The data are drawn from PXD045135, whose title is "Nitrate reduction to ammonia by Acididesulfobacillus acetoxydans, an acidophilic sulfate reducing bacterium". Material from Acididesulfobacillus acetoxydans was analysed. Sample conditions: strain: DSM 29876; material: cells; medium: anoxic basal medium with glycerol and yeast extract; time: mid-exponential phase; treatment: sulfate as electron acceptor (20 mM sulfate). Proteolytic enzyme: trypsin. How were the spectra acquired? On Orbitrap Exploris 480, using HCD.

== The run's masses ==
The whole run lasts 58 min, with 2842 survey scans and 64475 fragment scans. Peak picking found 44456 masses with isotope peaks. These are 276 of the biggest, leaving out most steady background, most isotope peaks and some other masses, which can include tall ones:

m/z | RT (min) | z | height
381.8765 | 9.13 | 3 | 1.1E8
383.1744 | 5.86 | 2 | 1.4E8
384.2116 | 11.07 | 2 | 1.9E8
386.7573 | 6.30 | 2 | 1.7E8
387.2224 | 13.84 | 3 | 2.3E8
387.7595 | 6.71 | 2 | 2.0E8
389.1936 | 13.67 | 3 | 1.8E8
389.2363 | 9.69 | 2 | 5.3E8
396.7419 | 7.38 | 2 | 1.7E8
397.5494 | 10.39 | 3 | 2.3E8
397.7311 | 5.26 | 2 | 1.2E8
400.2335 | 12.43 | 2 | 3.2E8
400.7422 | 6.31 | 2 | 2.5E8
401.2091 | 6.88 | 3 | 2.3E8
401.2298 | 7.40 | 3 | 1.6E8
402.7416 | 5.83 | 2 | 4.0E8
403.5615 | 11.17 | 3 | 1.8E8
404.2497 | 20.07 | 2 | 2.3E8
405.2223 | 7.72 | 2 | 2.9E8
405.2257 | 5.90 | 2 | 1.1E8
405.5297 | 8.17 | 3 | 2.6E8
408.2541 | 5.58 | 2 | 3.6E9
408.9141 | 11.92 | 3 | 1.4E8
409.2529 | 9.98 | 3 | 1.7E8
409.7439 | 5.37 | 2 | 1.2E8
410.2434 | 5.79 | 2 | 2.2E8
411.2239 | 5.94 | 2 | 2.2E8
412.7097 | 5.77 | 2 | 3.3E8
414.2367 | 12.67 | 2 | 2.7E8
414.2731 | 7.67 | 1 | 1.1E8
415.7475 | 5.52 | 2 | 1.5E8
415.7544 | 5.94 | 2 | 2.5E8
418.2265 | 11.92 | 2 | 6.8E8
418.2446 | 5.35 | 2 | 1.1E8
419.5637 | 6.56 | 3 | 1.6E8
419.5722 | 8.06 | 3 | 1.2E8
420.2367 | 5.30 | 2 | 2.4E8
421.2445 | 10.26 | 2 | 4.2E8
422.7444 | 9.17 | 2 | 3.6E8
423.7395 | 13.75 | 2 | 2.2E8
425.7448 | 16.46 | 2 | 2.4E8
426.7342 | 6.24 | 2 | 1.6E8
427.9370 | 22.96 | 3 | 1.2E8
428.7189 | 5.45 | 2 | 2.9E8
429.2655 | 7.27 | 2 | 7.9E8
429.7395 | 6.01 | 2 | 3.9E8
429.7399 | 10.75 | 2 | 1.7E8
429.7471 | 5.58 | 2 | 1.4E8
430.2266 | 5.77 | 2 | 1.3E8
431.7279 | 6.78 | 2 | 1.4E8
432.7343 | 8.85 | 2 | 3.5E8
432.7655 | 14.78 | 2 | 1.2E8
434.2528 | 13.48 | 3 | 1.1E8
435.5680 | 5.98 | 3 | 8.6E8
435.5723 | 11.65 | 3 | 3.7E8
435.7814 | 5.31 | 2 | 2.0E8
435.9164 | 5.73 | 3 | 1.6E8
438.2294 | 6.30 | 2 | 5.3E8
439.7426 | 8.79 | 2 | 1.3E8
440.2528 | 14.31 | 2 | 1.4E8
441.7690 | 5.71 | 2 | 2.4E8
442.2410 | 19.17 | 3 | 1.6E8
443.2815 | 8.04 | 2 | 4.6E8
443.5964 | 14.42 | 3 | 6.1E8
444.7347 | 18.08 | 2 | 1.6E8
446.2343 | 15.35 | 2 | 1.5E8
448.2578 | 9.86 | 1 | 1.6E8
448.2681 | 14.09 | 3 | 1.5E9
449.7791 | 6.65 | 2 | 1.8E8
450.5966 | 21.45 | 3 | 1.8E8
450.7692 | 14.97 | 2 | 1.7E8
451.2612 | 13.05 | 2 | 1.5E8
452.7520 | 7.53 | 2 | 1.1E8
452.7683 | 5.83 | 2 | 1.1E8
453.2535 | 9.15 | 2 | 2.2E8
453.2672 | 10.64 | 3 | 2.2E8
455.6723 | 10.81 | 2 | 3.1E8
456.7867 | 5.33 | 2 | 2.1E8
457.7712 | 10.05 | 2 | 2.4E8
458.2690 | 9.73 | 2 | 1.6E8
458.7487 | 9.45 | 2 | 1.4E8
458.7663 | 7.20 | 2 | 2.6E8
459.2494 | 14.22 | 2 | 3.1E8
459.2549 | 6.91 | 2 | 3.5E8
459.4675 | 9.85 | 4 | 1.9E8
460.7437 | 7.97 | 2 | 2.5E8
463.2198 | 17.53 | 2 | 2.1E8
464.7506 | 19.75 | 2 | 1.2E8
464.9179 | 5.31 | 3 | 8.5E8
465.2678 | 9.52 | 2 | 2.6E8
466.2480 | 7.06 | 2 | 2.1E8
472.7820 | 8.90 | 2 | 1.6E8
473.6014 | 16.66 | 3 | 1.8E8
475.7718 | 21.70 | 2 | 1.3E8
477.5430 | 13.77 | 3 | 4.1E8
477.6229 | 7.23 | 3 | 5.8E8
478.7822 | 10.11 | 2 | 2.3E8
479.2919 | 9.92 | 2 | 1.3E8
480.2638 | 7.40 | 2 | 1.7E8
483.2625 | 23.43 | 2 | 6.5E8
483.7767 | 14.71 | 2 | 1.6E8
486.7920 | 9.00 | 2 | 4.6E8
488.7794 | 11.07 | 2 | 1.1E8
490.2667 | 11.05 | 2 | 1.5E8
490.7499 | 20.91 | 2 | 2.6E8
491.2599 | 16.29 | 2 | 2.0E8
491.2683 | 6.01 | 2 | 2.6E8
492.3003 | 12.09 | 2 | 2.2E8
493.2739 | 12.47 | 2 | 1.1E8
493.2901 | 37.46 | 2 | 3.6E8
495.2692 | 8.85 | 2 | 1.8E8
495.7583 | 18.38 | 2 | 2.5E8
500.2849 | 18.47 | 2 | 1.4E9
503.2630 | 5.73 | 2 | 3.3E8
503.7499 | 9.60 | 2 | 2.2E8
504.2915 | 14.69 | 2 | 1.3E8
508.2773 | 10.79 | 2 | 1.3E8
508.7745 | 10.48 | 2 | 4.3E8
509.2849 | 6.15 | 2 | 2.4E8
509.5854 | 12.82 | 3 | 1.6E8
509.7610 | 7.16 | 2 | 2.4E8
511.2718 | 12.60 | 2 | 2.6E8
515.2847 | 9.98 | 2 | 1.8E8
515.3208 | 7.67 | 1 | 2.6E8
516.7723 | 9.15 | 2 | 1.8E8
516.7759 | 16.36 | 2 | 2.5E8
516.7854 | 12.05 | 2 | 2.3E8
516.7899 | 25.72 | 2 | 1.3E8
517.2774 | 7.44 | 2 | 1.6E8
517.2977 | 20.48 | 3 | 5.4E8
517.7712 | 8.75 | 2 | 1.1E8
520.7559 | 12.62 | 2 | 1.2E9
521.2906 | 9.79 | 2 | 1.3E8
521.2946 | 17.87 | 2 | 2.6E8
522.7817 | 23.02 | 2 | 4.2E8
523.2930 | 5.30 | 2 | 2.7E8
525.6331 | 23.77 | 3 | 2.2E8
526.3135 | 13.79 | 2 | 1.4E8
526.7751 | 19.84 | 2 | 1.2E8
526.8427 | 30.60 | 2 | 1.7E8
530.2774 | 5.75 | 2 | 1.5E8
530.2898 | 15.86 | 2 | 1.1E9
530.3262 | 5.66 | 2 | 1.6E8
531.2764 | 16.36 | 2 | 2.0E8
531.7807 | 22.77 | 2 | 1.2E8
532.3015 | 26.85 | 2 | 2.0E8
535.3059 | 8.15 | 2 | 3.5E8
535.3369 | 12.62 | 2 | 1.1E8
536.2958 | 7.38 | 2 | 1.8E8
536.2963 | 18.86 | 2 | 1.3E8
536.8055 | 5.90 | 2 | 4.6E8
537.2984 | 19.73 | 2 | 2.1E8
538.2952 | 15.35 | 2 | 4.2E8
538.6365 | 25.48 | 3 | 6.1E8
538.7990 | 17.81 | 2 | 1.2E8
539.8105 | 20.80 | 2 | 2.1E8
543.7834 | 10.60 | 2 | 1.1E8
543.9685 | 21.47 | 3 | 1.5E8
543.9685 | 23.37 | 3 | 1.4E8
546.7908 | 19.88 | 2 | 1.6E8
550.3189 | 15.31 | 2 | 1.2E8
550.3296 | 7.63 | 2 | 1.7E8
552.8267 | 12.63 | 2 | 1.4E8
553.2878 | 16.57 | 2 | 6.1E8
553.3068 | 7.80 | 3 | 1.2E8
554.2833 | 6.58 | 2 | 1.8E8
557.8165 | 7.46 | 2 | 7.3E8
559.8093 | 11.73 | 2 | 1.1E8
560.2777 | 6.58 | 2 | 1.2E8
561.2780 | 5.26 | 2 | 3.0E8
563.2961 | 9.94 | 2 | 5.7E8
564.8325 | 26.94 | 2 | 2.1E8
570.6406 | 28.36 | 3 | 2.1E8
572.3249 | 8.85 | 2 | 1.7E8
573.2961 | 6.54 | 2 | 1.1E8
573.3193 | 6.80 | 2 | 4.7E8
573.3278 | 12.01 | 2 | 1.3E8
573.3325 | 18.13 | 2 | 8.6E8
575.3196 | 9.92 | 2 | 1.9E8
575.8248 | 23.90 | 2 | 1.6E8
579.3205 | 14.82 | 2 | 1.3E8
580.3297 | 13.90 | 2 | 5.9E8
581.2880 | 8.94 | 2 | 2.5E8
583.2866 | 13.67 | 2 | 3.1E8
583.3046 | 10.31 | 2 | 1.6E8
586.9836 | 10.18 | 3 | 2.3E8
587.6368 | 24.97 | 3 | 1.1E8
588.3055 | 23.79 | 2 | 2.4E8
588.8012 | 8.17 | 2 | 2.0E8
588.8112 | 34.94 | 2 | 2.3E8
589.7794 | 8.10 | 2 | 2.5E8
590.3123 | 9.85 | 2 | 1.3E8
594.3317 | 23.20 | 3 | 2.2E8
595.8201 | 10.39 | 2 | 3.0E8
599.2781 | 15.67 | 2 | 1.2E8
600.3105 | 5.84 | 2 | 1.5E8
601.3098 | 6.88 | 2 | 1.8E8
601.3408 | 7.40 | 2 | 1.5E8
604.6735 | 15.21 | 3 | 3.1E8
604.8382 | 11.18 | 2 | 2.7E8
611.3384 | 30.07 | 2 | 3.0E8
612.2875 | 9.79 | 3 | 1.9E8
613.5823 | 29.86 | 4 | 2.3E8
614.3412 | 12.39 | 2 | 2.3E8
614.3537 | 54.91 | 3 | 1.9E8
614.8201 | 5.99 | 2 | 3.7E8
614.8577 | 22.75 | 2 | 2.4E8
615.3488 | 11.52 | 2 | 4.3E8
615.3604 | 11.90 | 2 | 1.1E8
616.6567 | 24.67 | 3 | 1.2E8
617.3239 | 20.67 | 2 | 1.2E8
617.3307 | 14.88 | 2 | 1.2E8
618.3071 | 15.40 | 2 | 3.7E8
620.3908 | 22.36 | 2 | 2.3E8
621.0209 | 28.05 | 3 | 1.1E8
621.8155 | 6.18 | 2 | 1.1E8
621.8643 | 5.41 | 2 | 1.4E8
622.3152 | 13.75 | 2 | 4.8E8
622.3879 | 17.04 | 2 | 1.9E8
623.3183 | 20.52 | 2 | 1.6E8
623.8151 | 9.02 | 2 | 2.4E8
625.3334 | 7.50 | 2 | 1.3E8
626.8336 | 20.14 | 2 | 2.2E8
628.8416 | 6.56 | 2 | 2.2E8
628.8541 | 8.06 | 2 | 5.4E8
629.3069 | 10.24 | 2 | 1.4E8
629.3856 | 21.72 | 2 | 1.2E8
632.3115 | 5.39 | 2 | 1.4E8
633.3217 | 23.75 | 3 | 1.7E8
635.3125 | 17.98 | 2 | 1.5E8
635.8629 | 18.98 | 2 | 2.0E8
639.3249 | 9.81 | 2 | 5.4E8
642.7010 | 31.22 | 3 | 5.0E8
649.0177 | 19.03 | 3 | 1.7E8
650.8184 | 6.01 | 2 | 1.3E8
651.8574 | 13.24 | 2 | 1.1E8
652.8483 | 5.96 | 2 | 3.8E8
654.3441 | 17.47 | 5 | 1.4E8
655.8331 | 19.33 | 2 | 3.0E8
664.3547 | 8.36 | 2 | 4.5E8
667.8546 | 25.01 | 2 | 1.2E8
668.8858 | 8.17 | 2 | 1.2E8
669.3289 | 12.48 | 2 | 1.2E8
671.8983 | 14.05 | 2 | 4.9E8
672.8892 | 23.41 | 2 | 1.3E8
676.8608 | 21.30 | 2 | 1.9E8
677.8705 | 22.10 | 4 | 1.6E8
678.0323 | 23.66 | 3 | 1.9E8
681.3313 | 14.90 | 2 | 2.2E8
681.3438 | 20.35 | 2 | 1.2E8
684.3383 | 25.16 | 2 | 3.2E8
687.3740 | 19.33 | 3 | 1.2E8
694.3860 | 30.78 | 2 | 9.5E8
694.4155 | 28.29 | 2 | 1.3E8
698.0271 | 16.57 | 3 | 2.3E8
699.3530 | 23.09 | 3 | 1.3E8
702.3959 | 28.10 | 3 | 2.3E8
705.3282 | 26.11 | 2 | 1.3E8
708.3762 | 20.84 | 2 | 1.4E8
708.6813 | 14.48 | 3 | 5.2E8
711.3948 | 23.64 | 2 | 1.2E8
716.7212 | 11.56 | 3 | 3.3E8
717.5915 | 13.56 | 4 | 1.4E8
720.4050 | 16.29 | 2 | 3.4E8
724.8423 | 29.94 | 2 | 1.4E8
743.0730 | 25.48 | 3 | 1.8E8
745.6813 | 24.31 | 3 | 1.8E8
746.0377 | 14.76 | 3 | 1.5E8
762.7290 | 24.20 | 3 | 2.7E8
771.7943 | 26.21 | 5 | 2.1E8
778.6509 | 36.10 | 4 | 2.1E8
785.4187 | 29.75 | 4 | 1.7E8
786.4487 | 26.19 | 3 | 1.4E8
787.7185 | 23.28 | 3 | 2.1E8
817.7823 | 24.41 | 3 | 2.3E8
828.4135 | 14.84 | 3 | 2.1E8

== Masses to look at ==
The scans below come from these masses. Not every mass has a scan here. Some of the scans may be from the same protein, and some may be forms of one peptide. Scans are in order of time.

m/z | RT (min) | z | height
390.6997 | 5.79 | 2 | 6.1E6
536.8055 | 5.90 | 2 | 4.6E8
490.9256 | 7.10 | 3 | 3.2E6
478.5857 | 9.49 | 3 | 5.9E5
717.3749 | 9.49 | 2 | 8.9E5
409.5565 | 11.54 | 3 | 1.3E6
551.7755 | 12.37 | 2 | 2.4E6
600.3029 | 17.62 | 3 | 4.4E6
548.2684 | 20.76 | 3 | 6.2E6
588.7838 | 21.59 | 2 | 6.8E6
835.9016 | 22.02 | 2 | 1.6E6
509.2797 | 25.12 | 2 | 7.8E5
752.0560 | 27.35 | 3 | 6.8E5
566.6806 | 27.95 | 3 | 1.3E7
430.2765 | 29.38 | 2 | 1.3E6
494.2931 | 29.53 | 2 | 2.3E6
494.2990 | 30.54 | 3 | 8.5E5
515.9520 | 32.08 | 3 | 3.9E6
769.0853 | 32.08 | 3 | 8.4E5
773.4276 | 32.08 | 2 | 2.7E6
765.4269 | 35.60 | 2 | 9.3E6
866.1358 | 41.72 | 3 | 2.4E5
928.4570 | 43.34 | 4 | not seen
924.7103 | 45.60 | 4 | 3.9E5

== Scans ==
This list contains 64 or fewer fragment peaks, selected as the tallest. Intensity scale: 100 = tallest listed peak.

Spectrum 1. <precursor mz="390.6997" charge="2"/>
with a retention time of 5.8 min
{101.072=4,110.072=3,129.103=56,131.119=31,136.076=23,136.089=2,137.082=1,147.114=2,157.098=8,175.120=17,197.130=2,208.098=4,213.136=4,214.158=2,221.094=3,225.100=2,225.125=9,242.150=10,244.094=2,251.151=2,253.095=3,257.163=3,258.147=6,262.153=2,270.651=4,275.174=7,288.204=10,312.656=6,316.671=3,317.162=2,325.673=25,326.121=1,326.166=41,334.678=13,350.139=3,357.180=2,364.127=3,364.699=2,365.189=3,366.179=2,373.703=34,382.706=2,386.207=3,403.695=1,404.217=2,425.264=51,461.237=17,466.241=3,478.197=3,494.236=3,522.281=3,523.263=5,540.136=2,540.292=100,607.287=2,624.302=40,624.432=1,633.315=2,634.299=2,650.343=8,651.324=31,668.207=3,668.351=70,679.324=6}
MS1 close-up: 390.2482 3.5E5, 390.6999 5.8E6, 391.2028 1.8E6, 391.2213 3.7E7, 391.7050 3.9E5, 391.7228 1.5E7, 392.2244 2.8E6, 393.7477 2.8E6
Assignment: GVYGEQK - 0.99
Protein: Amidohydrolase (DEACI_0623, A0A8S0WMQ7)
Explained peaks: 101.072 is Q immonium, 129.103 is a2, 136.076 is Y immonium, 147.114 is y1, 157.098 is b2, 257.163 is y2-H2O, 258.147 is y2-NH3, 275.174 is y2, 312.656 is y5++, 350.139 is internal YGE, 386.207 is y3-H2O, 404.217 is y3, 461.237 is y4, 478.197 is internal YGEQ, 624.302 is y5

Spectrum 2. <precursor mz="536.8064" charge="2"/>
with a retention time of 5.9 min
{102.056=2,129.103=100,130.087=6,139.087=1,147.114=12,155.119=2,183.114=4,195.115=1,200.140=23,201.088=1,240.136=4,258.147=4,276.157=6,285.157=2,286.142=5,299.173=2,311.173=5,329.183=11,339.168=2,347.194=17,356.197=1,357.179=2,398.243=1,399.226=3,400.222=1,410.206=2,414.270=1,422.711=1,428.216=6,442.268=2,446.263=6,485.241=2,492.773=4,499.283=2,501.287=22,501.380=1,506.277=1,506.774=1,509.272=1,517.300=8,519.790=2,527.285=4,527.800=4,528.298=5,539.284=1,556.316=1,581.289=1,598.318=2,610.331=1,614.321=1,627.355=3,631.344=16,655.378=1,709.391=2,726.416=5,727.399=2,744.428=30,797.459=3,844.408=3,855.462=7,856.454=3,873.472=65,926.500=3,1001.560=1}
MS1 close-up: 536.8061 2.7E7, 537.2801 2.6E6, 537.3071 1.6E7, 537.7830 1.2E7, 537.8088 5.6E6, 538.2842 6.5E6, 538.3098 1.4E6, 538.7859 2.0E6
Assignment: AKELNAVAEK - 0.99
Protein: Large ribosomal subunit protein bL17 (rplQ, A0A8S0W6V1)
Explained peaks: 102.056 is E immonium, 129.103 is y1-H2O, 130.087 is y1-NH3, 147.114 is y1, 183.114 is b2-NH3, 200.140 is b2, 201.088 is internal AE, 258.147 is y2-H2O, 276.157 is y2, 285.157 is internal NAV, 299.173 is internal LNA, 311.173 is b3-H2O, 329.183 is b3, 339.168 is internal ELN-H2O, 347.194 is y3, 356.197 is internal NAVA, 357.179 is internal ELN, 398.243 is internal LNAV, 414.270 is a4, 428.216 is internal ELNA, 442.268 is b4, 446.263 is y4, 492.773 is y9-NH3++, 501.287 is y9++, 517.300 is y5, 527.800 is prec-H2O++, 528.298 is prec-NH3++, 539.284 is b5-NH3, 556.316 is b5, 614.321 is y6-NH3, 627.355 is b6, 631.344 is y6, 709.391 is b7-NH3, 726.416 is b7, 727.399 is y7-NH3, 744.428 is y7, 797.459 is b8, 855.462 is y8-H2O, 873.472 is y8, 926.500 is b9, 1001.560 is y9

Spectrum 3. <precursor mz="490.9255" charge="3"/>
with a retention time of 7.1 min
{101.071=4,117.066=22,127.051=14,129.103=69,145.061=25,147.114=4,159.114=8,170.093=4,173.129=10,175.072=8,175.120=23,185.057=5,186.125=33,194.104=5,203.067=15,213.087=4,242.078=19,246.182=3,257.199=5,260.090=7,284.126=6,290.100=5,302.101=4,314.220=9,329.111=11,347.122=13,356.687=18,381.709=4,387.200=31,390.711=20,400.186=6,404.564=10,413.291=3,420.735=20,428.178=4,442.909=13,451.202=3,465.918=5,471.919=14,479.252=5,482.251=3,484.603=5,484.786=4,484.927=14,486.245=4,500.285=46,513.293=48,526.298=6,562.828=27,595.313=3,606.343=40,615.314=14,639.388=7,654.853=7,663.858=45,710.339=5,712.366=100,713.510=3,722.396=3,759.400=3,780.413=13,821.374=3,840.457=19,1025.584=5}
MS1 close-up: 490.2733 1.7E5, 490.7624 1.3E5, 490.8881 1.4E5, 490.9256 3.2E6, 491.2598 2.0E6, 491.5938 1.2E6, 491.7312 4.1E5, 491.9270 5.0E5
Assignment: GSDSVGKKPDLPDR - 0.99
Protein: Polysaccharide biosynthesis protein (DEACI_0991, A0A8S0W239)
Explained peaks: 117.066 is a2, 127.051 is b2-H2O, 145.061 is b2, 175.072 is internal SD-CO, 175.120 is y1, 185.057 is internal SD-H2O, 186.125 is internal GK, 194.104 is y3++, 203.067 is internal SD, 213.087 is internal PD, 242.078 is b3-H2O, 257.199 is internal KK, 260.090 is b3, 290.100 is internal SDS, 314.220 is internal GKK, 329.111 is b4-H2O, 347.122 is b4, 356.687 is y6++, 387.200 is y3, 404.564 is y11+++, 413.291 is internal VGKK, 420.735 is y7++, 428.178 is b5-H2O, 442.909 is y12+++, 471.919 is y13+++, 484.786 is y8++, 484.927 is prec-H2O+++, 486.245 is b10++, 500.285 is y4, 513.293 is y9++, 562.828 is y10++, 606.343 is y11++, 615.314 is y5, 654.853 is y12-H2O++, 663.858 is y12++, 712.366 is y6, 759.400 is b8, 840.457 is y7, 1025.584 is y9

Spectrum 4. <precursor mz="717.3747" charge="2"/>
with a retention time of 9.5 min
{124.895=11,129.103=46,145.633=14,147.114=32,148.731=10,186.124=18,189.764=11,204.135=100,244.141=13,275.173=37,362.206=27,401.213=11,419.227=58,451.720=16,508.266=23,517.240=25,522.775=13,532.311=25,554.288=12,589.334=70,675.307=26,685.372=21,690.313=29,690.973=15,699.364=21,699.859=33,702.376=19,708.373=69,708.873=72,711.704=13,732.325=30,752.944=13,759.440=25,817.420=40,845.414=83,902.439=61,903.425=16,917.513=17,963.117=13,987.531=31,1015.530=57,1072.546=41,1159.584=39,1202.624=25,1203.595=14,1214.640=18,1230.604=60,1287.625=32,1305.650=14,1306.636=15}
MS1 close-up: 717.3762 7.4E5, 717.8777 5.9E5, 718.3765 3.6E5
Assignment: SRGSESAGIGLGSAGK - 0.99
Protein: Polysaccharide biosynthesis protein (DEACI_0991, A0A8S0W239)
Explained peaks: 129.103 is y1-H2O, 147.114 is y1, 186.124 is y2-H2O, 204.135 is y2, 244.141 is b2, 275.173 is y3, 362.206 is y4, 401.213 is y5-H2O, 419.227 is y5, 451.720 is b10++, 508.266 is b11++, 517.240 is b5, 532.311 is y6, 589.334 is y7, 675.307 is b7, 708.373 is prec-H2O++, 708.873 is prec-H2O++ iso1, 732.325 is b8, 759.440 is y9, 817.420 is a9, 845.414 is b9, 902.439 is b10, 917.513 is y11, 987.531 is a11, 1015.530 is b11, 1072.546 is b12, 1159.584 is b13, 1202.624 is a14, 1230.604 is b14, 1287.625 is b15

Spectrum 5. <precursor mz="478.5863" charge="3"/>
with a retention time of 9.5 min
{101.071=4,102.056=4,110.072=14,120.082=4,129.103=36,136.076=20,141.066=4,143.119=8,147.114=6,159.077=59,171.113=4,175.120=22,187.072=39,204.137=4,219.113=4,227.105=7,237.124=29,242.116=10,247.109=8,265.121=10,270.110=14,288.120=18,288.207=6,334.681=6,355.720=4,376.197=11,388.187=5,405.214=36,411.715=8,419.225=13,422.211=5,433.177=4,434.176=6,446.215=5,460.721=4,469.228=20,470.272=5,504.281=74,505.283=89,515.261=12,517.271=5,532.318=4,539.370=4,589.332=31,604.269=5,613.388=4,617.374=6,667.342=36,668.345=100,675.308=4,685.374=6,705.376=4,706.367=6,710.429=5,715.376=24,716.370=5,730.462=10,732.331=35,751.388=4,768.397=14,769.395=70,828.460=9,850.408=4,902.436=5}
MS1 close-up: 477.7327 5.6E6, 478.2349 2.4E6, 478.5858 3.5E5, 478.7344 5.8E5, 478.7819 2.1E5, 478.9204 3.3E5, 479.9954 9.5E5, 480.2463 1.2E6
The same neutral mass as scan 4, in a different charge state and at about the same time. Shared peaks include scan 4's b7, b8, b10, y1, y2, y5, y6 and y7.
Assignment: SRGSESAGIGLGSAGK - 0.90
Protein: Polysaccharide biosynthesis protein (DEACI_0991, A0A8S0W239)
Explained peaks: 102.056 is E immonium, 129.103 is y1-H2O, 147.114 is y1, 204.137 is y2, 419.225 is y5, 515.261 is y12-NH3++, 532.318 is y6, 589.332 is y7, 604.269 is b6, 675.308 is b7, 732.331 is b8, 902.436 is b10
Likely interfering peptide: DATYVTER (2+, m/z 477.73): 175.120 is y1, 187.072 is b2, 288.120 is b3, 405.214 is y3, 504.281 is y4, 667.342 is y5, 768.397 is y6

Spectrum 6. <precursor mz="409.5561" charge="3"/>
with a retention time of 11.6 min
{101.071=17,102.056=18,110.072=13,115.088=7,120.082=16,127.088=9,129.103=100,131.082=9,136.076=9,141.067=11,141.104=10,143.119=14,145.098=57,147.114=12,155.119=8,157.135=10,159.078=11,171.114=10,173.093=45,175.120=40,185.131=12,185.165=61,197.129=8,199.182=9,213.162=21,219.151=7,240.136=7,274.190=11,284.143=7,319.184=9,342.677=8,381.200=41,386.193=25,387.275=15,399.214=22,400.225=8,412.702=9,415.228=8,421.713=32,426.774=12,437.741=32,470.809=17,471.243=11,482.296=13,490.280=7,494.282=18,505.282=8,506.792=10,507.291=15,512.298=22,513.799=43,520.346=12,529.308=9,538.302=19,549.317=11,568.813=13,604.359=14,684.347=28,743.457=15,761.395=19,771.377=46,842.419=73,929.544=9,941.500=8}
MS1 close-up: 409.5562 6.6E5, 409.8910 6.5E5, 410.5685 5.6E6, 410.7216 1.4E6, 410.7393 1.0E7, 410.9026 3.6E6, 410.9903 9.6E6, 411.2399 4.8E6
Assignment: TALVASGDLSHR - 0.99
Protein: Catalytic LigB subunit of aromatic ring-opening dioxygenase (DEACI_1292, A0A8S0W7D9)
Explained peaks: 110.072 is H immonium, 145.098 is a2, 173.093 is b2, 175.120 is y1, 342.677 is y6++, 381.200 is y3-H2O, 386.193 is y7++, 399.214 is y3, 412.702 is y8-H2O++, 421.713 is y8++, 471.243 is y9++, 494.282 is y4-H2O, 512.298 is y4, 684.347 is y6, 771.377 is y7, 842.419 is y8, 941.500 is y9

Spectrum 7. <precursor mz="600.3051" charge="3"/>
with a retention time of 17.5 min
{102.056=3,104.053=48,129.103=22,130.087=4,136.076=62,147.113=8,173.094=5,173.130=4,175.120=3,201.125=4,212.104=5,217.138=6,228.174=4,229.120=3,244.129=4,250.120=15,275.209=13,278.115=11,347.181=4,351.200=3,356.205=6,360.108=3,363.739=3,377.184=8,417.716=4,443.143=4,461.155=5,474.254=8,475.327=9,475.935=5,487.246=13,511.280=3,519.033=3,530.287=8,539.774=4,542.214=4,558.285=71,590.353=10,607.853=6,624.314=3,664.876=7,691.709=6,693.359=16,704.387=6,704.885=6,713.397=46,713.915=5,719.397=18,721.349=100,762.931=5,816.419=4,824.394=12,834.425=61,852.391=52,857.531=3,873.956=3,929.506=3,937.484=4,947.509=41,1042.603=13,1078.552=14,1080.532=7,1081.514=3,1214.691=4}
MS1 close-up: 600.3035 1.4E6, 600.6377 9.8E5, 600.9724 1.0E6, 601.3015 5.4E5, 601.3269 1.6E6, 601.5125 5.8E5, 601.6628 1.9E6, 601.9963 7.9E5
Assignment: RQAMAYMLDEDTVKK - 0.99
Protein: Large ribosomal subunit protein bL17 (rplQ, A0A8S0W6V1)
Explained peaks: 102.056 is E immonium, 104.053 is M immonium, 129.103 is y1-H2O, 130.087 is y1-NH3, 136.076 is Y immonium, 147.113 is y1, 173.130 is internal TV-CO, 201.125 is internal TV, 228.174 is internal VK, 229.120 is internal LD, 244.129 is b4++, 275.209 is y2, 351.200 is y6-H2O++, 356.205 is b3, 360.108 is internal DED, 417.716 is y7++, 461.155 is internal DEDT, 474.254 is y8++, 475.327 is y4, 487.246 is b4, 530.287 is a5, 539.774 is y9++, 558.285 is b5, 590.353 is y5, 719.397 is y6, 721.349 is b6, 816.419 is y7-H2O, 824.394 is a7, 834.425 is y7, 852.391 is b7, 929.506 is y8-H2O, 947.509 is y8, 1078.552 is y9

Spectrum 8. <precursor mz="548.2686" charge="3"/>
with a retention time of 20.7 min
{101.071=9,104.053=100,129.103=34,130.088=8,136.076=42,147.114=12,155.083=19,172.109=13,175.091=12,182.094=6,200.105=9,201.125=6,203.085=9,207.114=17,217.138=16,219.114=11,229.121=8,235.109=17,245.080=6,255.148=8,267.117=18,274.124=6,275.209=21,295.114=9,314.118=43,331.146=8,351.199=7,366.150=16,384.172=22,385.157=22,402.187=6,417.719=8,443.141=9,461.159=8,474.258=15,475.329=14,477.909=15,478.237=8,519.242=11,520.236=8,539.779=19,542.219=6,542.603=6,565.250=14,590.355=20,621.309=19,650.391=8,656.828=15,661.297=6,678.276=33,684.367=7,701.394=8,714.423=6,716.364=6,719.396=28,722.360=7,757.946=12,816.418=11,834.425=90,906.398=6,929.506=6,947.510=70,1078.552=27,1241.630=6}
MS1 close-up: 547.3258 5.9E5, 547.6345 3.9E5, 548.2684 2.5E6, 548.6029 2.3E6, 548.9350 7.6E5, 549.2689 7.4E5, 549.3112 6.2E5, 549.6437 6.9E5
Relative to scan 7, the neutral mass is about 156.11 Da lighter. The peaks in common include scan 7's y5, y6, y7, y7++, y8, y8++, y9 and y9++. Shifted by that mass: scan 7's b4 to 331.146 (b3 here), b5 to 402.187 (b4 here), b6 to 565.250 (b5 here).
Assignment: QAMAYMLDEDTVKK - 0.99
Protein: Large ribosomal subunit protein bL17 (rplQ, A0A8S0W6V1)
Explained peaks: 101.071 is a1, 104.053 is M immonium, 129.103 is y1-H2O, 130.088 is y1-NH3, 136.076 is Y immonium, 147.114 is y1, 172.109 is a2, 175.091 is internal AM-CO, 182.094 is b2-H2O, 200.105 is b2, 201.125 is internal TV, 203.085 is internal AM, 207.114 is internal AY-CO, 229.121 is internal LD, 235.109 is internal AY, 245.080 is internal DE, 267.117 is internal YM-CO, 274.124 is internal AMA, 275.209 is y2, 295.114 is internal YM, 314.118 is b3-NH3, 331.146 is b3, 351.199 is y6-H2O++, 366.150 is internal MAY, 384.172 is b4-H2O, 385.157 is b4-NH3, 402.187 is b4, 417.719 is y7++, 474.258 is y8++, 475.329 is y4, 539.779 is y9++, 542.603 is prec-NH3+++, 565.250 is b5, 590.355 is y5, 621.309 is y10++, 656.828 is y11++, 678.276 is b6-H2O, 701.394 is y6-H2O, 719.396 is y6, 722.360 is y12++, 816.418 is y7-H2O, 834.425 is y7, 906.398 is b8-H2O, 929.506 is y8-H2O, 947.510 is y8, 1078.552 is y9, 1241.630 is y10

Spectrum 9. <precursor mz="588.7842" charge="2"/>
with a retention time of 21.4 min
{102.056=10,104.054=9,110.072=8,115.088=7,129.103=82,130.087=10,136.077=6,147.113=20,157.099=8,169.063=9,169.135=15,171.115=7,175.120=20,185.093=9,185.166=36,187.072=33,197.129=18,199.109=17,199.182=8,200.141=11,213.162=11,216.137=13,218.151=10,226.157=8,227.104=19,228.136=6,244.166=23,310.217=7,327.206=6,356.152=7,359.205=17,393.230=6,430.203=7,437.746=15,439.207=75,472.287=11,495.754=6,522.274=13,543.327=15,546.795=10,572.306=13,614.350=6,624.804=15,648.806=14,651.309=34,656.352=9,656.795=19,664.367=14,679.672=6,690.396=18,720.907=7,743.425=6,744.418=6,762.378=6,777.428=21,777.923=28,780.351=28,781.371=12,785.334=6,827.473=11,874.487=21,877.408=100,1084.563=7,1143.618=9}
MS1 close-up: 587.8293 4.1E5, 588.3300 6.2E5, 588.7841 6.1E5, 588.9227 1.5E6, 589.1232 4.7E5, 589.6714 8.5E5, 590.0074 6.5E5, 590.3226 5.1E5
Assignment: EGLPEEEAFR - 0.99
Protein: Amidohydrolase (DEACI_0623, A0A8S0WMQ7)
Explained peaks: 102.056 is a1, 169.063 is b2-H2O, 175.120 is y1, 187.072 is b2, 393.230 is y3, 430.203 is y7-H2O++, 439.207 is y7++, 495.754 is y8++, 522.274 is y4, 651.309 is y5, 780.351 is y6, 877.408 is y7

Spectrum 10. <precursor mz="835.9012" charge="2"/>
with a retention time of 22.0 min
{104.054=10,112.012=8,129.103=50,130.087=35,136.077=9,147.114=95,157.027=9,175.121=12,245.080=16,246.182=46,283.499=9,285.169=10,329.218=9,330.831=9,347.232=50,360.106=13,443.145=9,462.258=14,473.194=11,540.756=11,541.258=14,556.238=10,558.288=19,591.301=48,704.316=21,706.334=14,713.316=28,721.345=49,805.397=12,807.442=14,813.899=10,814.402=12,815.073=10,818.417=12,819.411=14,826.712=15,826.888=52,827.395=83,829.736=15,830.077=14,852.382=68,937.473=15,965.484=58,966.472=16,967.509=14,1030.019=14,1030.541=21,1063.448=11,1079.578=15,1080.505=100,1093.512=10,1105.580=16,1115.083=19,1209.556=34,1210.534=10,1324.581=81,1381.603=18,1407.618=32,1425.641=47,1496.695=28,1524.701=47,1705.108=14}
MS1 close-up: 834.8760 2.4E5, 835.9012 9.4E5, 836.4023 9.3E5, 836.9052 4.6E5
Against scan 7, the neutral mass is about 128.11 Da lighter. Recurring here: scan 7's b5, b6, b7 and y1. Moved by the same mass: that scan's y5 to 462.258 (y4 here), y6 to 591.301 (y5 here), y7 to 706.334 (y6 here), y8 to 819.411 (y7 here).
Assignment: RQAMAYMLDEDTVK - 0.99
Protein: Large ribosomal subunit protein bL17 (rplQ, A0A8S0W6V1)
Explained peaks: 104.054 is M immonium, 129.103 is y1-H2O, 130.087 is y1-NH3, 136.077 is Y immonium, 147.114 is y1, 245.080 is internal DE, 246.182 is y2, 285.169 is b2, 329.218 is y3-H2O, 347.232 is y3, 360.106 is internal DED, 462.258 is y4, 473.194 is internal LDED, 540.756 is b9++, 541.258 is b5-NH3, 558.288 is b5, 591.301 is y5, 704.316 is b6-NH3, 706.334 is y6, 713.316 is b12++, 721.345 is b6, 819.411 is y7, 826.888 is prec-H2O++, 827.395 is prec-NH3++, 852.382 is b7, 965.484 is b8, 1080.505 is b9, 1209.556 is b10, 1324.581 is b11, 1407.618 is b12-H2O, 1425.641 is b12, 1496.695 is y13-H2O, 1524.701 is b13

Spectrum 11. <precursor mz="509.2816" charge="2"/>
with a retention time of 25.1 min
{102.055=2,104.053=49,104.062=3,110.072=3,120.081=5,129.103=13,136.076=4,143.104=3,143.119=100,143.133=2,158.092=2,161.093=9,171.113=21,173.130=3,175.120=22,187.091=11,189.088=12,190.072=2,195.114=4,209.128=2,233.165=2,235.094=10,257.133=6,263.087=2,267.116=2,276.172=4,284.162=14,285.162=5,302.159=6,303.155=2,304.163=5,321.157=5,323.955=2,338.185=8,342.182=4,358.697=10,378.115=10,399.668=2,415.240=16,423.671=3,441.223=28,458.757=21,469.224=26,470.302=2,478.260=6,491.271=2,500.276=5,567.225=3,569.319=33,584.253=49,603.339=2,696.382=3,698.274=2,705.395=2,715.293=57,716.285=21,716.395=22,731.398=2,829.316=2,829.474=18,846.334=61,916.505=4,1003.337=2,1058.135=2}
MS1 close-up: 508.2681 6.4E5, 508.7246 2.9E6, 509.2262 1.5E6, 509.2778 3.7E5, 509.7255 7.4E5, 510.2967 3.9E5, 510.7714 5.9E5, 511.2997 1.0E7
Assignment: TSLFKHER - 0.99
Protein: Large ribosomal subunit protein bL17 (rplQ, A0A8S0W6V1)
Explained peaks: 102.055 is E immonium, 110.072 is H immonium, 120.081 is F immonium, 158.092 is y1-NH3, 161.093 is a2, 175.120 is y1, 189.088 is b2, 284.162 is b3-H2O, 285.162 is y4++, 304.163 is y2, 358.697 is y5++, 415.240 is y6++, 441.223 is y3, 458.757 is y7++, 500.276 is prec-H2O++, 569.319 is y4, 696.382 is b6-H2O, 716.395 is y5, 829.474 is y6, 916.505 is y7

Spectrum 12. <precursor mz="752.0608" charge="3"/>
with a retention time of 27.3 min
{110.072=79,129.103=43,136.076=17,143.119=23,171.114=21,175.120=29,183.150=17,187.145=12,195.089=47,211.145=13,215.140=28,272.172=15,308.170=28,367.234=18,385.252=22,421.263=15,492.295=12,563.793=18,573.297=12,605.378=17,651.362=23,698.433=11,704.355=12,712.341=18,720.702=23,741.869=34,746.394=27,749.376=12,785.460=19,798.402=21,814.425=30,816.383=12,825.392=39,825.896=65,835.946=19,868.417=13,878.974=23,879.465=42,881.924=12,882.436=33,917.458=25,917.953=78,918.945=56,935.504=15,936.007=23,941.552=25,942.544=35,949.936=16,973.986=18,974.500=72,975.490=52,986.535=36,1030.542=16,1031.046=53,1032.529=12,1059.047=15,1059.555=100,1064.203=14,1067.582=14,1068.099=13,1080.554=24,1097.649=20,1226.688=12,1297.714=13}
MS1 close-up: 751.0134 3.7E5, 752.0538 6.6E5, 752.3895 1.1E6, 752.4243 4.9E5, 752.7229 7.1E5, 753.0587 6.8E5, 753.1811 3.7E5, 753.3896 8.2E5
Assignment: HGLLALPEGFNRGQESEMLR - 0.90
Protein: Polysaccharide biosynthesis protein (DEACI_0991, A0A8S0W239)
Explained peaks: 110.072 is H immonium, 175.120 is y1, 195.089 is b2, 308.170 is b3, 421.263 is b4, 492.295 is b5, 605.378 is b6, 712.341 is y12++, 816.383 is y14-H2O++, 825.392 is y14++, 825.896 is y14++ iso1, 881.924 is y15++, 917.458 is y16++, 973.986 is y17++, 1030.542 is y18++, 1059.047 is y19++
Likely interfering peptide: GIITISSGDIAEGVGVSPAQVRK (3+, m/z 752.09): 171.114 is b2, 698.433 is y6, 785.460 is y7, 941.552 is y9, 1097.649 is y11, 1226.688 is y12

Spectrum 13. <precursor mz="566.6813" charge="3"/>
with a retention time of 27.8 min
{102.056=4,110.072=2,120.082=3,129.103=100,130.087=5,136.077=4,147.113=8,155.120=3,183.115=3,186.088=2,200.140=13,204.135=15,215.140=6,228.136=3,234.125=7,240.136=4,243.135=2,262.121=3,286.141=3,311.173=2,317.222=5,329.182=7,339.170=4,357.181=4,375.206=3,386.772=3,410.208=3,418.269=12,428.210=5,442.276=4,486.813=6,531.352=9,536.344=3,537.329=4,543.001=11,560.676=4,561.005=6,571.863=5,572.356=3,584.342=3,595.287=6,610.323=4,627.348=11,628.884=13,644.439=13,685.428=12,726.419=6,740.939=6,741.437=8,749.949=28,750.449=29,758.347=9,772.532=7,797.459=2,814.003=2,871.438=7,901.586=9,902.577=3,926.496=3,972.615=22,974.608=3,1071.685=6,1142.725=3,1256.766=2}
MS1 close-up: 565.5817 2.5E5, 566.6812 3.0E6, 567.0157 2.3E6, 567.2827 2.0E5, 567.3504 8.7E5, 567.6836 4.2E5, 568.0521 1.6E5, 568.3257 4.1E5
Compared with scan 2, the neutral mass is about 625.42 Da heavier. Shared peaks include scan 2's b2, b3, b6, b7, b8, b9 and y1. Moved by the same mass: that scan's y2 to 901.586 (y8 here), y3 to 972.615 (y9 here), y4 to 1071.685 (y10 here), y5 to 1142.725 (y11 here), y6 to 1256.766 (y12 here).
Assignment: AKELNAVAEKLITLGK - 0.99
Protein: Large ribosomal subunit protein bL17 (rplQ, A0A8S0W6V1)
Explained peaks: 102.056 is E immonium, 129.103 is y1-H2O, 130.087 is y1-NH3, 147.113 is y1, 183.115 is b2-NH3, 186.088 is internal NA, 200.140 is b2, 204.135 is y2, 215.140 is internal IT, 228.136 is internal LN, 243.135 is internal EL, 311.173 is b3-H2O, 317.222 is y3, 329.182 is b3, 339.170 is internal ELN-H2O, 357.181 is internal ELN, 386.772 is y7++, 418.269 is y4, 486.813 is y9++, 531.352 is y5, 536.344 is y10++, 543.001 is y15+++, 560.676 is prec-H2O+++, 561.005 is prec-NH3+++, 571.863 is y11++, 584.342 is b11++, 610.323 is b6-NH3, 627.348 is b6, 628.884 is y12++, 644.439 is y6, 685.428 is y13++, 726.419 is b7, 740.939 is y14-H2O++, 741.437 is y14-NH3++, 749.949 is y14++, 750.449 is y14++ iso1, 772.532 is y7, 797.459 is b8, 814.003 is y15++, 901.586 is y8, 926.496 is b9, 972.615 is y9, 1071.685 is y10, 1142.725 is y11, 1256.766 is y12

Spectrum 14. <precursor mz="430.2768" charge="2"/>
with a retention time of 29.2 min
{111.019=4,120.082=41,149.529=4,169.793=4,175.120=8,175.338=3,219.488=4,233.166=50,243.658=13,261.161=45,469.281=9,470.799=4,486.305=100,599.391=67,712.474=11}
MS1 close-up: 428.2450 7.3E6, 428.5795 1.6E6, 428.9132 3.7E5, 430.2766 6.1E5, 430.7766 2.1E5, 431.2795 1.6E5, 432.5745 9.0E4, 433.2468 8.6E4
Assignment: FLLPLTR - 0.99
Protein: Polysaccharide biosynthesis protein (DEACI_0991, A0A8S0W239)
Explained peaks: 120.082 is F immonium, 175.120 is y1, 233.166 is a2, 243.658 is y4++, 261.161 is b2, 469.281 is y4-NH3, 486.305 is y4, 599.391 is y5, 712.474 is y6

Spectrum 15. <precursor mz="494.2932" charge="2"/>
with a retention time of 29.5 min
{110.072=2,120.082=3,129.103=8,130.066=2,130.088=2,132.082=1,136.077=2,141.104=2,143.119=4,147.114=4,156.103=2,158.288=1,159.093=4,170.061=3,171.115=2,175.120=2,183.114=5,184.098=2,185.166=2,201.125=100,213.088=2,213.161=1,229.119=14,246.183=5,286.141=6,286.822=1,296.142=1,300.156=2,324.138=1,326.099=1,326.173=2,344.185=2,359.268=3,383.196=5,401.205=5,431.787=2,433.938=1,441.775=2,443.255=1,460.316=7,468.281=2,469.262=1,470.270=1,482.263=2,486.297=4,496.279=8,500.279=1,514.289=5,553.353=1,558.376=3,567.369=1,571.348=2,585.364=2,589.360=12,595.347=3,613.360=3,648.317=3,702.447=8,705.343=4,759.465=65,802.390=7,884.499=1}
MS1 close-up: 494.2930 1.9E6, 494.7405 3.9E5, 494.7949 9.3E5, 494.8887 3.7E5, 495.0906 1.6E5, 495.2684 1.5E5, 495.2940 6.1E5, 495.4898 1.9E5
Assignment: DLGLETLVK - 0.99
Protein: Amidohydrolase (DEACI_0623, A0A8S0WMQ7)
Explained peaks: 129.103 is y1-H2O, 130.088 is y1-NH3, 143.119 is internal LG-CO, 147.114 is y1, 171.115 is internal LG, 185.166 is internal LV-CO, 201.125 is a2, 213.161 is internal LV, 229.119 is b2, 246.183 is y2, 286.141 is b3, 300.156 is internal GLE, 326.173 is internal LET-H2O, 344.185 is internal LET, 359.268 is y3, 401.205 is internal GLET, 443.255 is internal ETLV, 460.316 is y4, 571.348 is y5-H2O, 589.360 is y5, 702.447 is y6, 759.465 is y7

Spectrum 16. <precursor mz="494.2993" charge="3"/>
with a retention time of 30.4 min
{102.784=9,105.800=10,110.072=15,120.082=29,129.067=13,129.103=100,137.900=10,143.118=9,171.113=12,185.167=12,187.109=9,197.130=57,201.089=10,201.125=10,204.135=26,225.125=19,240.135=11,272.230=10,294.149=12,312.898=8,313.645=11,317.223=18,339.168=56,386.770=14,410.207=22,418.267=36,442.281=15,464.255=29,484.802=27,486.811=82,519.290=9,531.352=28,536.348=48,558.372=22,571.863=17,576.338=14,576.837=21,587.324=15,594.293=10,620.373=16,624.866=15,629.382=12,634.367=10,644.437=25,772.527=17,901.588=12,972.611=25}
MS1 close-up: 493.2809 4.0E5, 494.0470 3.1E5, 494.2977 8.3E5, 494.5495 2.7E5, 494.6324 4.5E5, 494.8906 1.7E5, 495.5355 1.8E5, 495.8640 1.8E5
Against scan 13, this peptide measures about 217.15 Da lighter. The peaks in common include that scan's y5, y6, y7, y7++, y9, y9++, y10++ and y11++. Moved by the same mass: scan 13's b6 to 410.207 (b4 here).
Assignment: [Glu->pyro-Glu]-ELNAVAEKLITLGK - 0.75
Protein: Large ribosomal subunit protein bL17 (rplQ, A0A8S0W6V1), if the peptide is right
Explained peaks: 129.103 is y1-H2O, 143.118 is internal AV-CO, 171.113 is internal AV, 187.109 is y2-NH3, 197.130 is a2, 201.089 is internal AE, 201.125 is y4-NH3++, 204.135 is y2, 225.125 is b2, 317.223 is y3, 339.168 is b3, 386.770 is y7++, 410.207 is b4, 418.267 is y4, 442.281 is y8-H2O++, 486.811 is y9++, 531.352 is y5, 536.348 is y10++, 571.863 is y11++, 620.373 is y12-NH3++, 644.437 is y6, 772.527 is y7, 972.611 is y9

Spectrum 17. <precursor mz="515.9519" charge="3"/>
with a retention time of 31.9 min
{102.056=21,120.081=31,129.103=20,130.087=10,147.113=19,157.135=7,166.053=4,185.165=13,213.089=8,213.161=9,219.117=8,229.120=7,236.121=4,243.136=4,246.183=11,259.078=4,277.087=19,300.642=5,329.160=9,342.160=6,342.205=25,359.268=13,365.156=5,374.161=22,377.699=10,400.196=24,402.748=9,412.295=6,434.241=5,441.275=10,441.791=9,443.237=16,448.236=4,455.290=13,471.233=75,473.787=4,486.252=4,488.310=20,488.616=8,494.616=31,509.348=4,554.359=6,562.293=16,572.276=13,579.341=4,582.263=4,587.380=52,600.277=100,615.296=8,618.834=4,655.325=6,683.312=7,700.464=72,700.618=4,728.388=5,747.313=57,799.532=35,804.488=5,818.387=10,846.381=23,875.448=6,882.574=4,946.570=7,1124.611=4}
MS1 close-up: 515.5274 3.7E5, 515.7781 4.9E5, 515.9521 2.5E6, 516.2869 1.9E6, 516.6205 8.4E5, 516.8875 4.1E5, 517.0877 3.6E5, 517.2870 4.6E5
Assignment: RGDAAEM[Oxidation]VLVELVK - 0.99
Protein: Large ribosomal subunit protein bL17 (rplQ, A0A8S0W6V1)
Explained peaks: 102.056 is E immonium, 129.103 is y1-H2O, 130.087 is y1-NH3, 147.113 is y1, 185.165 is internal VL-CO, 213.161 is internal VL, 229.120 is internal VE, 236.121 is b5++, 243.136 is internal EL, 246.183 is y2, 259.078 is internal EM[Oxidation]-H2O, 277.087 is internal EM[Oxidation], 300.642 is b6++, 329.160 is b3, 342.205 is internal LVE, 359.268 is y3, 365.156 is b7-H2O++, 374.161 is b7++, 400.196 is b4, 441.275 is internal VLVE, 441.791 is y8-CH4SO++, 443.237 is a5, 455.290 is internal LVEL, 471.233 is b5, 473.787 is y8++, 488.310 is y4, 494.616 is prec-CH4SO+++, 582.263 is b6-H2O, 587.380 is y5, 600.277 is b6, 683.312 is b7-CH4SO, 700.464 is y6, 747.313 is b7, 799.532 is y7, 818.387 is a8, 846.381 is b8, 882.574 is y8-CH4SO, 946.570 is y8
Likely interfering peptide: ALKVPLNEDGFFLEAHMK (4+, m/z 515.53): 412.295 is b4, 486.252 is y4, 509.348 is b5, 615.296 is y5, 875.448 is y7

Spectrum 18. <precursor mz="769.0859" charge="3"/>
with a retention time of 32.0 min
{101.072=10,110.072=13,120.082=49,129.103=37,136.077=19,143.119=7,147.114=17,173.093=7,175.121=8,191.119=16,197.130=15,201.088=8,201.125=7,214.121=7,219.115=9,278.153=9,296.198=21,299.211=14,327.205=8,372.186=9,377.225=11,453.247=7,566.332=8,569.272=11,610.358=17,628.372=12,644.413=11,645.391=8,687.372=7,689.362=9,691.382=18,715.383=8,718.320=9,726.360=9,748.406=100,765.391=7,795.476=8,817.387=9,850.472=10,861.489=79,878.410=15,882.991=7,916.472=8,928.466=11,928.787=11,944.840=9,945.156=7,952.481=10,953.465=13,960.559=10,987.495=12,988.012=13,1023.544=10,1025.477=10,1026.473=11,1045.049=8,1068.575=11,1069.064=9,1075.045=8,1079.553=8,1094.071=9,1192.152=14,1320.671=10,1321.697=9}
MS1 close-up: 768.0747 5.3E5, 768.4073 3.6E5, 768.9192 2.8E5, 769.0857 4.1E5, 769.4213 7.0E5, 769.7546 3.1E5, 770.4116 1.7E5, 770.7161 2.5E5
Assignment: LGGVTTVFTGPGSGNVIGGTGVVMK - 0.90
Protein: Amidohydrolase (DEACI_0623, A0A8S0WMQ7)
Explained peaks: 120.082 is F immonium, 129.103 is y1-H2O, 143.119 is a2, 147.114 is y1, 214.121 is internal GGV, 278.153 is y2, 299.211 is a4, 327.205 is b4, 377.225 is y3, 610.358 is b7-H2O, 628.372 is b7, 691.382 is y7, 715.383 is y16++, 748.406 is y8, 861.489 is y9, 960.559 is y10

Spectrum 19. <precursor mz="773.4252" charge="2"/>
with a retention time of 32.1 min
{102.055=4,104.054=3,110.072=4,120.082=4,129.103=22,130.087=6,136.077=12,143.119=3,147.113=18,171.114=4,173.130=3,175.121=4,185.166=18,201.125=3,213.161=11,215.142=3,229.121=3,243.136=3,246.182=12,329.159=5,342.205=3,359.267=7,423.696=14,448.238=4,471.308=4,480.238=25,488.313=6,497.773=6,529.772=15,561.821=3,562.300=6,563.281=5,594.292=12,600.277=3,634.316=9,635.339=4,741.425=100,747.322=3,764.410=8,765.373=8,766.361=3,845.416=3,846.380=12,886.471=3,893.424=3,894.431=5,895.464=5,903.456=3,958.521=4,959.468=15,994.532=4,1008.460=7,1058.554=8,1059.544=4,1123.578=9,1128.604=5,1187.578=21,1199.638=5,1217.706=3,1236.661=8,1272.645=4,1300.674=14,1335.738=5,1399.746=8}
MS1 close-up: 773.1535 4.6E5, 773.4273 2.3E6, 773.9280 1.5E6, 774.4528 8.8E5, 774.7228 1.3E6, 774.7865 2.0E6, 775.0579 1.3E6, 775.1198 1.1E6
The same neutral mass as scan 17, at another charge and at about the same time. Shared peaks include scan 17's b3, b6, b7, b8, y1, y2, y3 and y4.
Assignment: RGDAAEM[Oxidation]VLVELVK - 0.99
Protein: Large ribosomal subunit protein bL17 (rplQ, A0A8S0W6V1)
Explained peaks: 102.055 is E immonium, 104.054 is M immonium, 129.103 is y1-H2O, 130.087 is y1-NH3, 147.113 is y1, 246.182 is y2, 329.159 is b3, 342.205 is internal LVE, 359.267 is y3, 423.696 is b8++, 480.238 is b9++, 488.313 is y4, 529.772 is b10++, 594.292 is b11++, 600.277 is b6, 741.425 is prec-CH4SO++, 747.322 is b7, 764.410 is prec-H2O++, 846.380 is b8, 895.464 is b9-CH4SO, 959.468 is b9, 994.532 is b10-CH4SO, 1123.578 is b11-CH4SO, 1187.578 is b11, 1236.661 is b12-CH4SO, 1300.674 is b12, 1335.738 is b13-CH4SO, 1399.746 is b13

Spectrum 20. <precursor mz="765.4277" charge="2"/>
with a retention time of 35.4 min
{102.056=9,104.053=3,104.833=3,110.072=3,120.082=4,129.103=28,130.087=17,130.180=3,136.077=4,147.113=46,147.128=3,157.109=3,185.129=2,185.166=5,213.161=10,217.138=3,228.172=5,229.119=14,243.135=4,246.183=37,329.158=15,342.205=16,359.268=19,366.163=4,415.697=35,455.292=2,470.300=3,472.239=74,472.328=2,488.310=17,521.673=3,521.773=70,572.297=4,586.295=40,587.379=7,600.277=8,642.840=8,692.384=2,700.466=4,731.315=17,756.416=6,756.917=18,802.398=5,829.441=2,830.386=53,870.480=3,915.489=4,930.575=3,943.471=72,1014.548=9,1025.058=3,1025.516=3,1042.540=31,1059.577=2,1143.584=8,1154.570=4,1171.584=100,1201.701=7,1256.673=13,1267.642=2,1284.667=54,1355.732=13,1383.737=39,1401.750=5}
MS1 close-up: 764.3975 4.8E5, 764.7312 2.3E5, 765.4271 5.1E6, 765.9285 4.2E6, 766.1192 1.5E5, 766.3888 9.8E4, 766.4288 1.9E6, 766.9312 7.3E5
Compared with scan 17, this peptide measures about 15.99 Da lighter. Shared peaks include scan 17's b3, b6, y1, y2, y3, y4, y5 and y6. Shifted by that mass, divided by the ion's charge: that scan's b7 to 731.315, b7++ to 366.163, b8 to 830.386, y8 to 930.575.
Assignment: RGDAAEMVLVELVK - 0.99
Protein: Large ribosomal subunit protein bL17 (rplQ, A0A8S0W6V1)
Explained peaks: 102.056 is E immonium, 104.053 is M immonium, 129.103 is y1-H2O, 130.087 is y1-NH3, 147.113 is y1, 185.166 is internal VL-CO, 213.161 is internal VL, 228.172 is y2-H2O, 229.119 is internal VE, 243.135 is internal EL, 246.183 is y2, 329.158 is b3, 342.205 is internal LVE, 359.268 is y3, 366.163 is b7++, 415.697 is b8++, 455.292 is internal LVEL, 470.300 is y4-H2O, 472.239 is b9++, 488.310 is y4, 521.773 is b10++, 586.295 is b11++, 587.379 is y5, 600.277 is b6, 642.840 is b12++, 700.466 is y6, 731.315 is b7, 756.416 is prec-H2O++, 756.917 is prec-NH3++, 830.386 is b8, 930.575 is y8, 943.471 is b9, 1014.548 is a10, 1025.516 is b10-NH3, 1042.540 is b10, 1143.584 is a11, 1171.584 is b11, 1201.701 is y11, 1256.673 is a12, 1267.642 is b12-NH3, 1284.667 is b12, 1355.732 is y13-H2O, 1383.737 is b13

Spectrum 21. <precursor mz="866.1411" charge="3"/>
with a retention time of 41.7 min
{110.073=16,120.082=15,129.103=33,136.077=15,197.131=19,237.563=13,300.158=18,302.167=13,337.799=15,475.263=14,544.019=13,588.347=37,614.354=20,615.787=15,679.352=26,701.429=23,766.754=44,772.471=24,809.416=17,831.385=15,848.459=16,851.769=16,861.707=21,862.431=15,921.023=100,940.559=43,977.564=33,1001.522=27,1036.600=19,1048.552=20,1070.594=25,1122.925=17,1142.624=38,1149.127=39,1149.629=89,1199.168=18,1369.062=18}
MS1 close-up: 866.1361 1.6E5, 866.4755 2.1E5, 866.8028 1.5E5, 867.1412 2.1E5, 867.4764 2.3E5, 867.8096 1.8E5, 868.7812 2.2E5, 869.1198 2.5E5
Assignment: EGLPEEEAFRAITVNPAAILGVSGR - 0.90
Protein: Amidohydrolase (DEACI_0623, A0A8S0WMQ7)
Explained peaks: 120.082 is F immonium, 300.158 is b3, 475.263 is y5, 588.347 is y6, 701.429 is y7, 772.471 is y8, 940.559 is y10, 1036.600 is y11-H2O, 1149.127 is y22++, 1149.629 is y22++ iso1

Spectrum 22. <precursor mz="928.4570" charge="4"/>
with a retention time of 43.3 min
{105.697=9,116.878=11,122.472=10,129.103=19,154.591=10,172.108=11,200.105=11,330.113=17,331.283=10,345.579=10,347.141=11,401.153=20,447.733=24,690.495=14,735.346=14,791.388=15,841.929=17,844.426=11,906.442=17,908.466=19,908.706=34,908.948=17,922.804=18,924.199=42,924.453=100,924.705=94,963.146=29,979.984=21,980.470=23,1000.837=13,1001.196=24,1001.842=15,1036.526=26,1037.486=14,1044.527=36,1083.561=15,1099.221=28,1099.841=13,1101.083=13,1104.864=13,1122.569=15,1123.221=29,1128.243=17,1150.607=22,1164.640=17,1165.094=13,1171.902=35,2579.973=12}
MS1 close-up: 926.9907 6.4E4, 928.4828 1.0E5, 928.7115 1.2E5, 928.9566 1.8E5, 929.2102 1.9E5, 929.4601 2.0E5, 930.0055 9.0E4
Assignment: [Gln->pyro-Glu]-QAM[Oxidation]AYM[Oxidation]LDEDTVKKLFETIAPQYDGRQGGYTR - 0.90
Protein: Large ribosomal subunit protein bL17 (rplQ, A0A8S0W6V1)
Explained peaks: 330.113 is b3, 401.153 is b4, 447.733 is y8++, 791.388 is y14++, 841.929 is y15++, 906.442 is y16++, 924.199 is prec-NH3++++, 924.453 is prec-NH3++++ iso1, 924.705 is prec-NH3++++ iso2, 963.146 is y25+++, 979.984 is y17++, 1000.837 is y26+++, 1036.526 is y18++

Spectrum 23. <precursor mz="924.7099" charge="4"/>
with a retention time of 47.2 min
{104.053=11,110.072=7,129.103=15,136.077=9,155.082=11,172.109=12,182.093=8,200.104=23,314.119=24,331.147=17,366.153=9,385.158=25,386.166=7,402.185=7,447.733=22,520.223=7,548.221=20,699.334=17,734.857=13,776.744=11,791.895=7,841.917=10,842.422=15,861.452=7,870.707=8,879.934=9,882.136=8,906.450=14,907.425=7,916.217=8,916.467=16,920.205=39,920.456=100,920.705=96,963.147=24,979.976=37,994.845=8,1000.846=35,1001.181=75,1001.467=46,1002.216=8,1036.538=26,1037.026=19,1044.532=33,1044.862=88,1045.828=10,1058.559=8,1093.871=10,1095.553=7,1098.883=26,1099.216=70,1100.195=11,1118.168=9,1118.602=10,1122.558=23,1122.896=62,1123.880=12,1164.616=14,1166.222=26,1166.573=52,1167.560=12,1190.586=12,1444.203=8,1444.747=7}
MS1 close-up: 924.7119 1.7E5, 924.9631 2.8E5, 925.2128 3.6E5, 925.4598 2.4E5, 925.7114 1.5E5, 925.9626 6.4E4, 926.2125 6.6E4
Compared with scan 8, the neutral mass is about 2053.03 Da heavier. Shared peaks include scan 8's b2, b3 and b4. Moved by the same mass, divided by the ion's charge: scan 8's y7++ to 1444.203 (y25++ here).
Assignment: QAMAYMLDEDTVKKLFETIAPQYDGRQGGYTR - 0.90
Protein: Large ribosomal subunit protein bL17 (rplQ, A0A8S0W6V1)
Explained peaks: 104.053 is M immonium, 136.077 is Y immonium, 172.109 is a2, 182.093 is b2-H2O, 200.104 is b2, 314.119 is b3-NH3, 331.147 is b3, 366.153 is internal MAY, 385.158 is b4-NH3, 402.185 is b4, 447.733 is y8++, 548.221 is b5-NH3, 699.334 is y12++, 734.857 is y13++, 776.744 is y20+++, 841.917 is y15++, 842.422 is y15++ iso1, 906.450 is y16++, 920.205 is prec-H2O++++, 920.456 is prec-NH3++++, 920.705 is prec-NH3++++ iso1, 963.147 is y25+++, 979.976 is y17++, 1000.846 is y26+++, 1001.181 is y26+++ iso1, 1036.538 is y18++, 1044.532 is y27+++, 1044.862 is y27+++ iso1, 1098.883 is y28+++, 1099.216 is y28+++ iso1, 1122.558 is y29+++, 1122.896 is y29+++ iso1, 1164.616 is y20++, 1166.222 is y30+++, 1444.203 is y25++

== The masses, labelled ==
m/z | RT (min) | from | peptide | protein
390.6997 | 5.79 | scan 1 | GVYGEQK | Amidohydrolase (A0A8S0WMQ7)
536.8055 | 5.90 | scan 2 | AKELNAVAEK | rplQ
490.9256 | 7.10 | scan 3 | GSDSVGKKPDLPDR | Polysaccharide biosynthesis protein (A0A8S0W239)
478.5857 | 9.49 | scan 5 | SRGSESAGIGLGSAGK | Polysaccharide biosynthesis protein (A0A8S0W239)
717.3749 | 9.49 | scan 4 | SRGSESAGIGLGSAGK | Polysaccharide biosynthesis protein (A0A8S0W239)
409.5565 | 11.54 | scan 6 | TALVASGDLSHR | Catalytic LigB subunit of aromatic ring-opening dioxygenase (A0A8S0W7D9)
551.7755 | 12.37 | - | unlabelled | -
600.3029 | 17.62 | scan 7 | RQAMAYMLDEDTVKK | rplQ
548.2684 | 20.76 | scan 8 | QAMAYMLDEDTVKK | rplQ
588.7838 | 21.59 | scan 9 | EGLPEEEAFR | Amidohydrolase (A0A8S0WMQ7)
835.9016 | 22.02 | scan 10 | RQAMAYMLDEDTVK | rplQ
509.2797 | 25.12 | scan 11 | TSLFKHER | rplQ
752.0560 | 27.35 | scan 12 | HGLLALPEGFNRGQESEMLR | Polysaccharide biosynthesis protein (A0A8S0W239)
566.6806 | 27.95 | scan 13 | AKELNAVAEKLITLGK | rplQ
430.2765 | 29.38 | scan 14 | FLLPLTR | Polysaccharide biosynthesis protein (A0A8S0W239)
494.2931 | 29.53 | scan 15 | DLGLETLVK | Amidohydrolase (A0A8S0WMQ7)
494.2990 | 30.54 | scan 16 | [Glu->pyro-Glu]-ELNAVAEKLITLGK (uncertain) | rplQ, if the peptide is right
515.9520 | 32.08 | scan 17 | RGDAAEM[Oxidation]VLVELVK | rplQ
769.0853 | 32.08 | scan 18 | LGGVTTVFTGPGSGNVIGGTGVVMK | Amidohydrolase (A0A8S0WMQ7)
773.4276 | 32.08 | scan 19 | RGDAAEM[Oxidation]VLVELVK | rplQ
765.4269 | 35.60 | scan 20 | RGDAAEMVLVELVK | rplQ
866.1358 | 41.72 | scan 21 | EGLPEEEAFRAITVNPAAILGVSGR | Amidohydrolase (A0A8S0WMQ7)
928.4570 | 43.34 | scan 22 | [Gln->pyro-Glu]-QAM[Oxidation]AYM[Oxidation]LDEDTVKKLFETIAPQYDGRQGGYTR | rplQ
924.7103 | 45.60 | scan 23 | QAMAYMLDEDTVKKLFETIAPQYDGRQGGYTR | rplQ

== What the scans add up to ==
- Scans 1, 9, 15, 18 and 21: 5 peptides of Amidohydrolase (DEACI_0623, A0A8S0WMQ7). These scans cover residues 112-136, 163-169, 210-218 and 328-352 of its 399 residues.
- Scans 2, 7, 8, 10, 11, 13, 17, 19, 20, 22 and 23: 8 peptides of Large ribosomal subunit protein bL17 (rplQ, A0A8S0W6V1). These scans cover residues 22-29, 37-52, 60-92 and 100-113 of its 113 residues. Scan 16 may belong here too.
- Scans 3, 4, 5, 12 and 14: 4 peptides of Polysaccharide biosynthesis protein (DEACI_0991, A0A8S0W239). These scans cover residues 72-101, 258-264 and 379-398 of its 398 residues.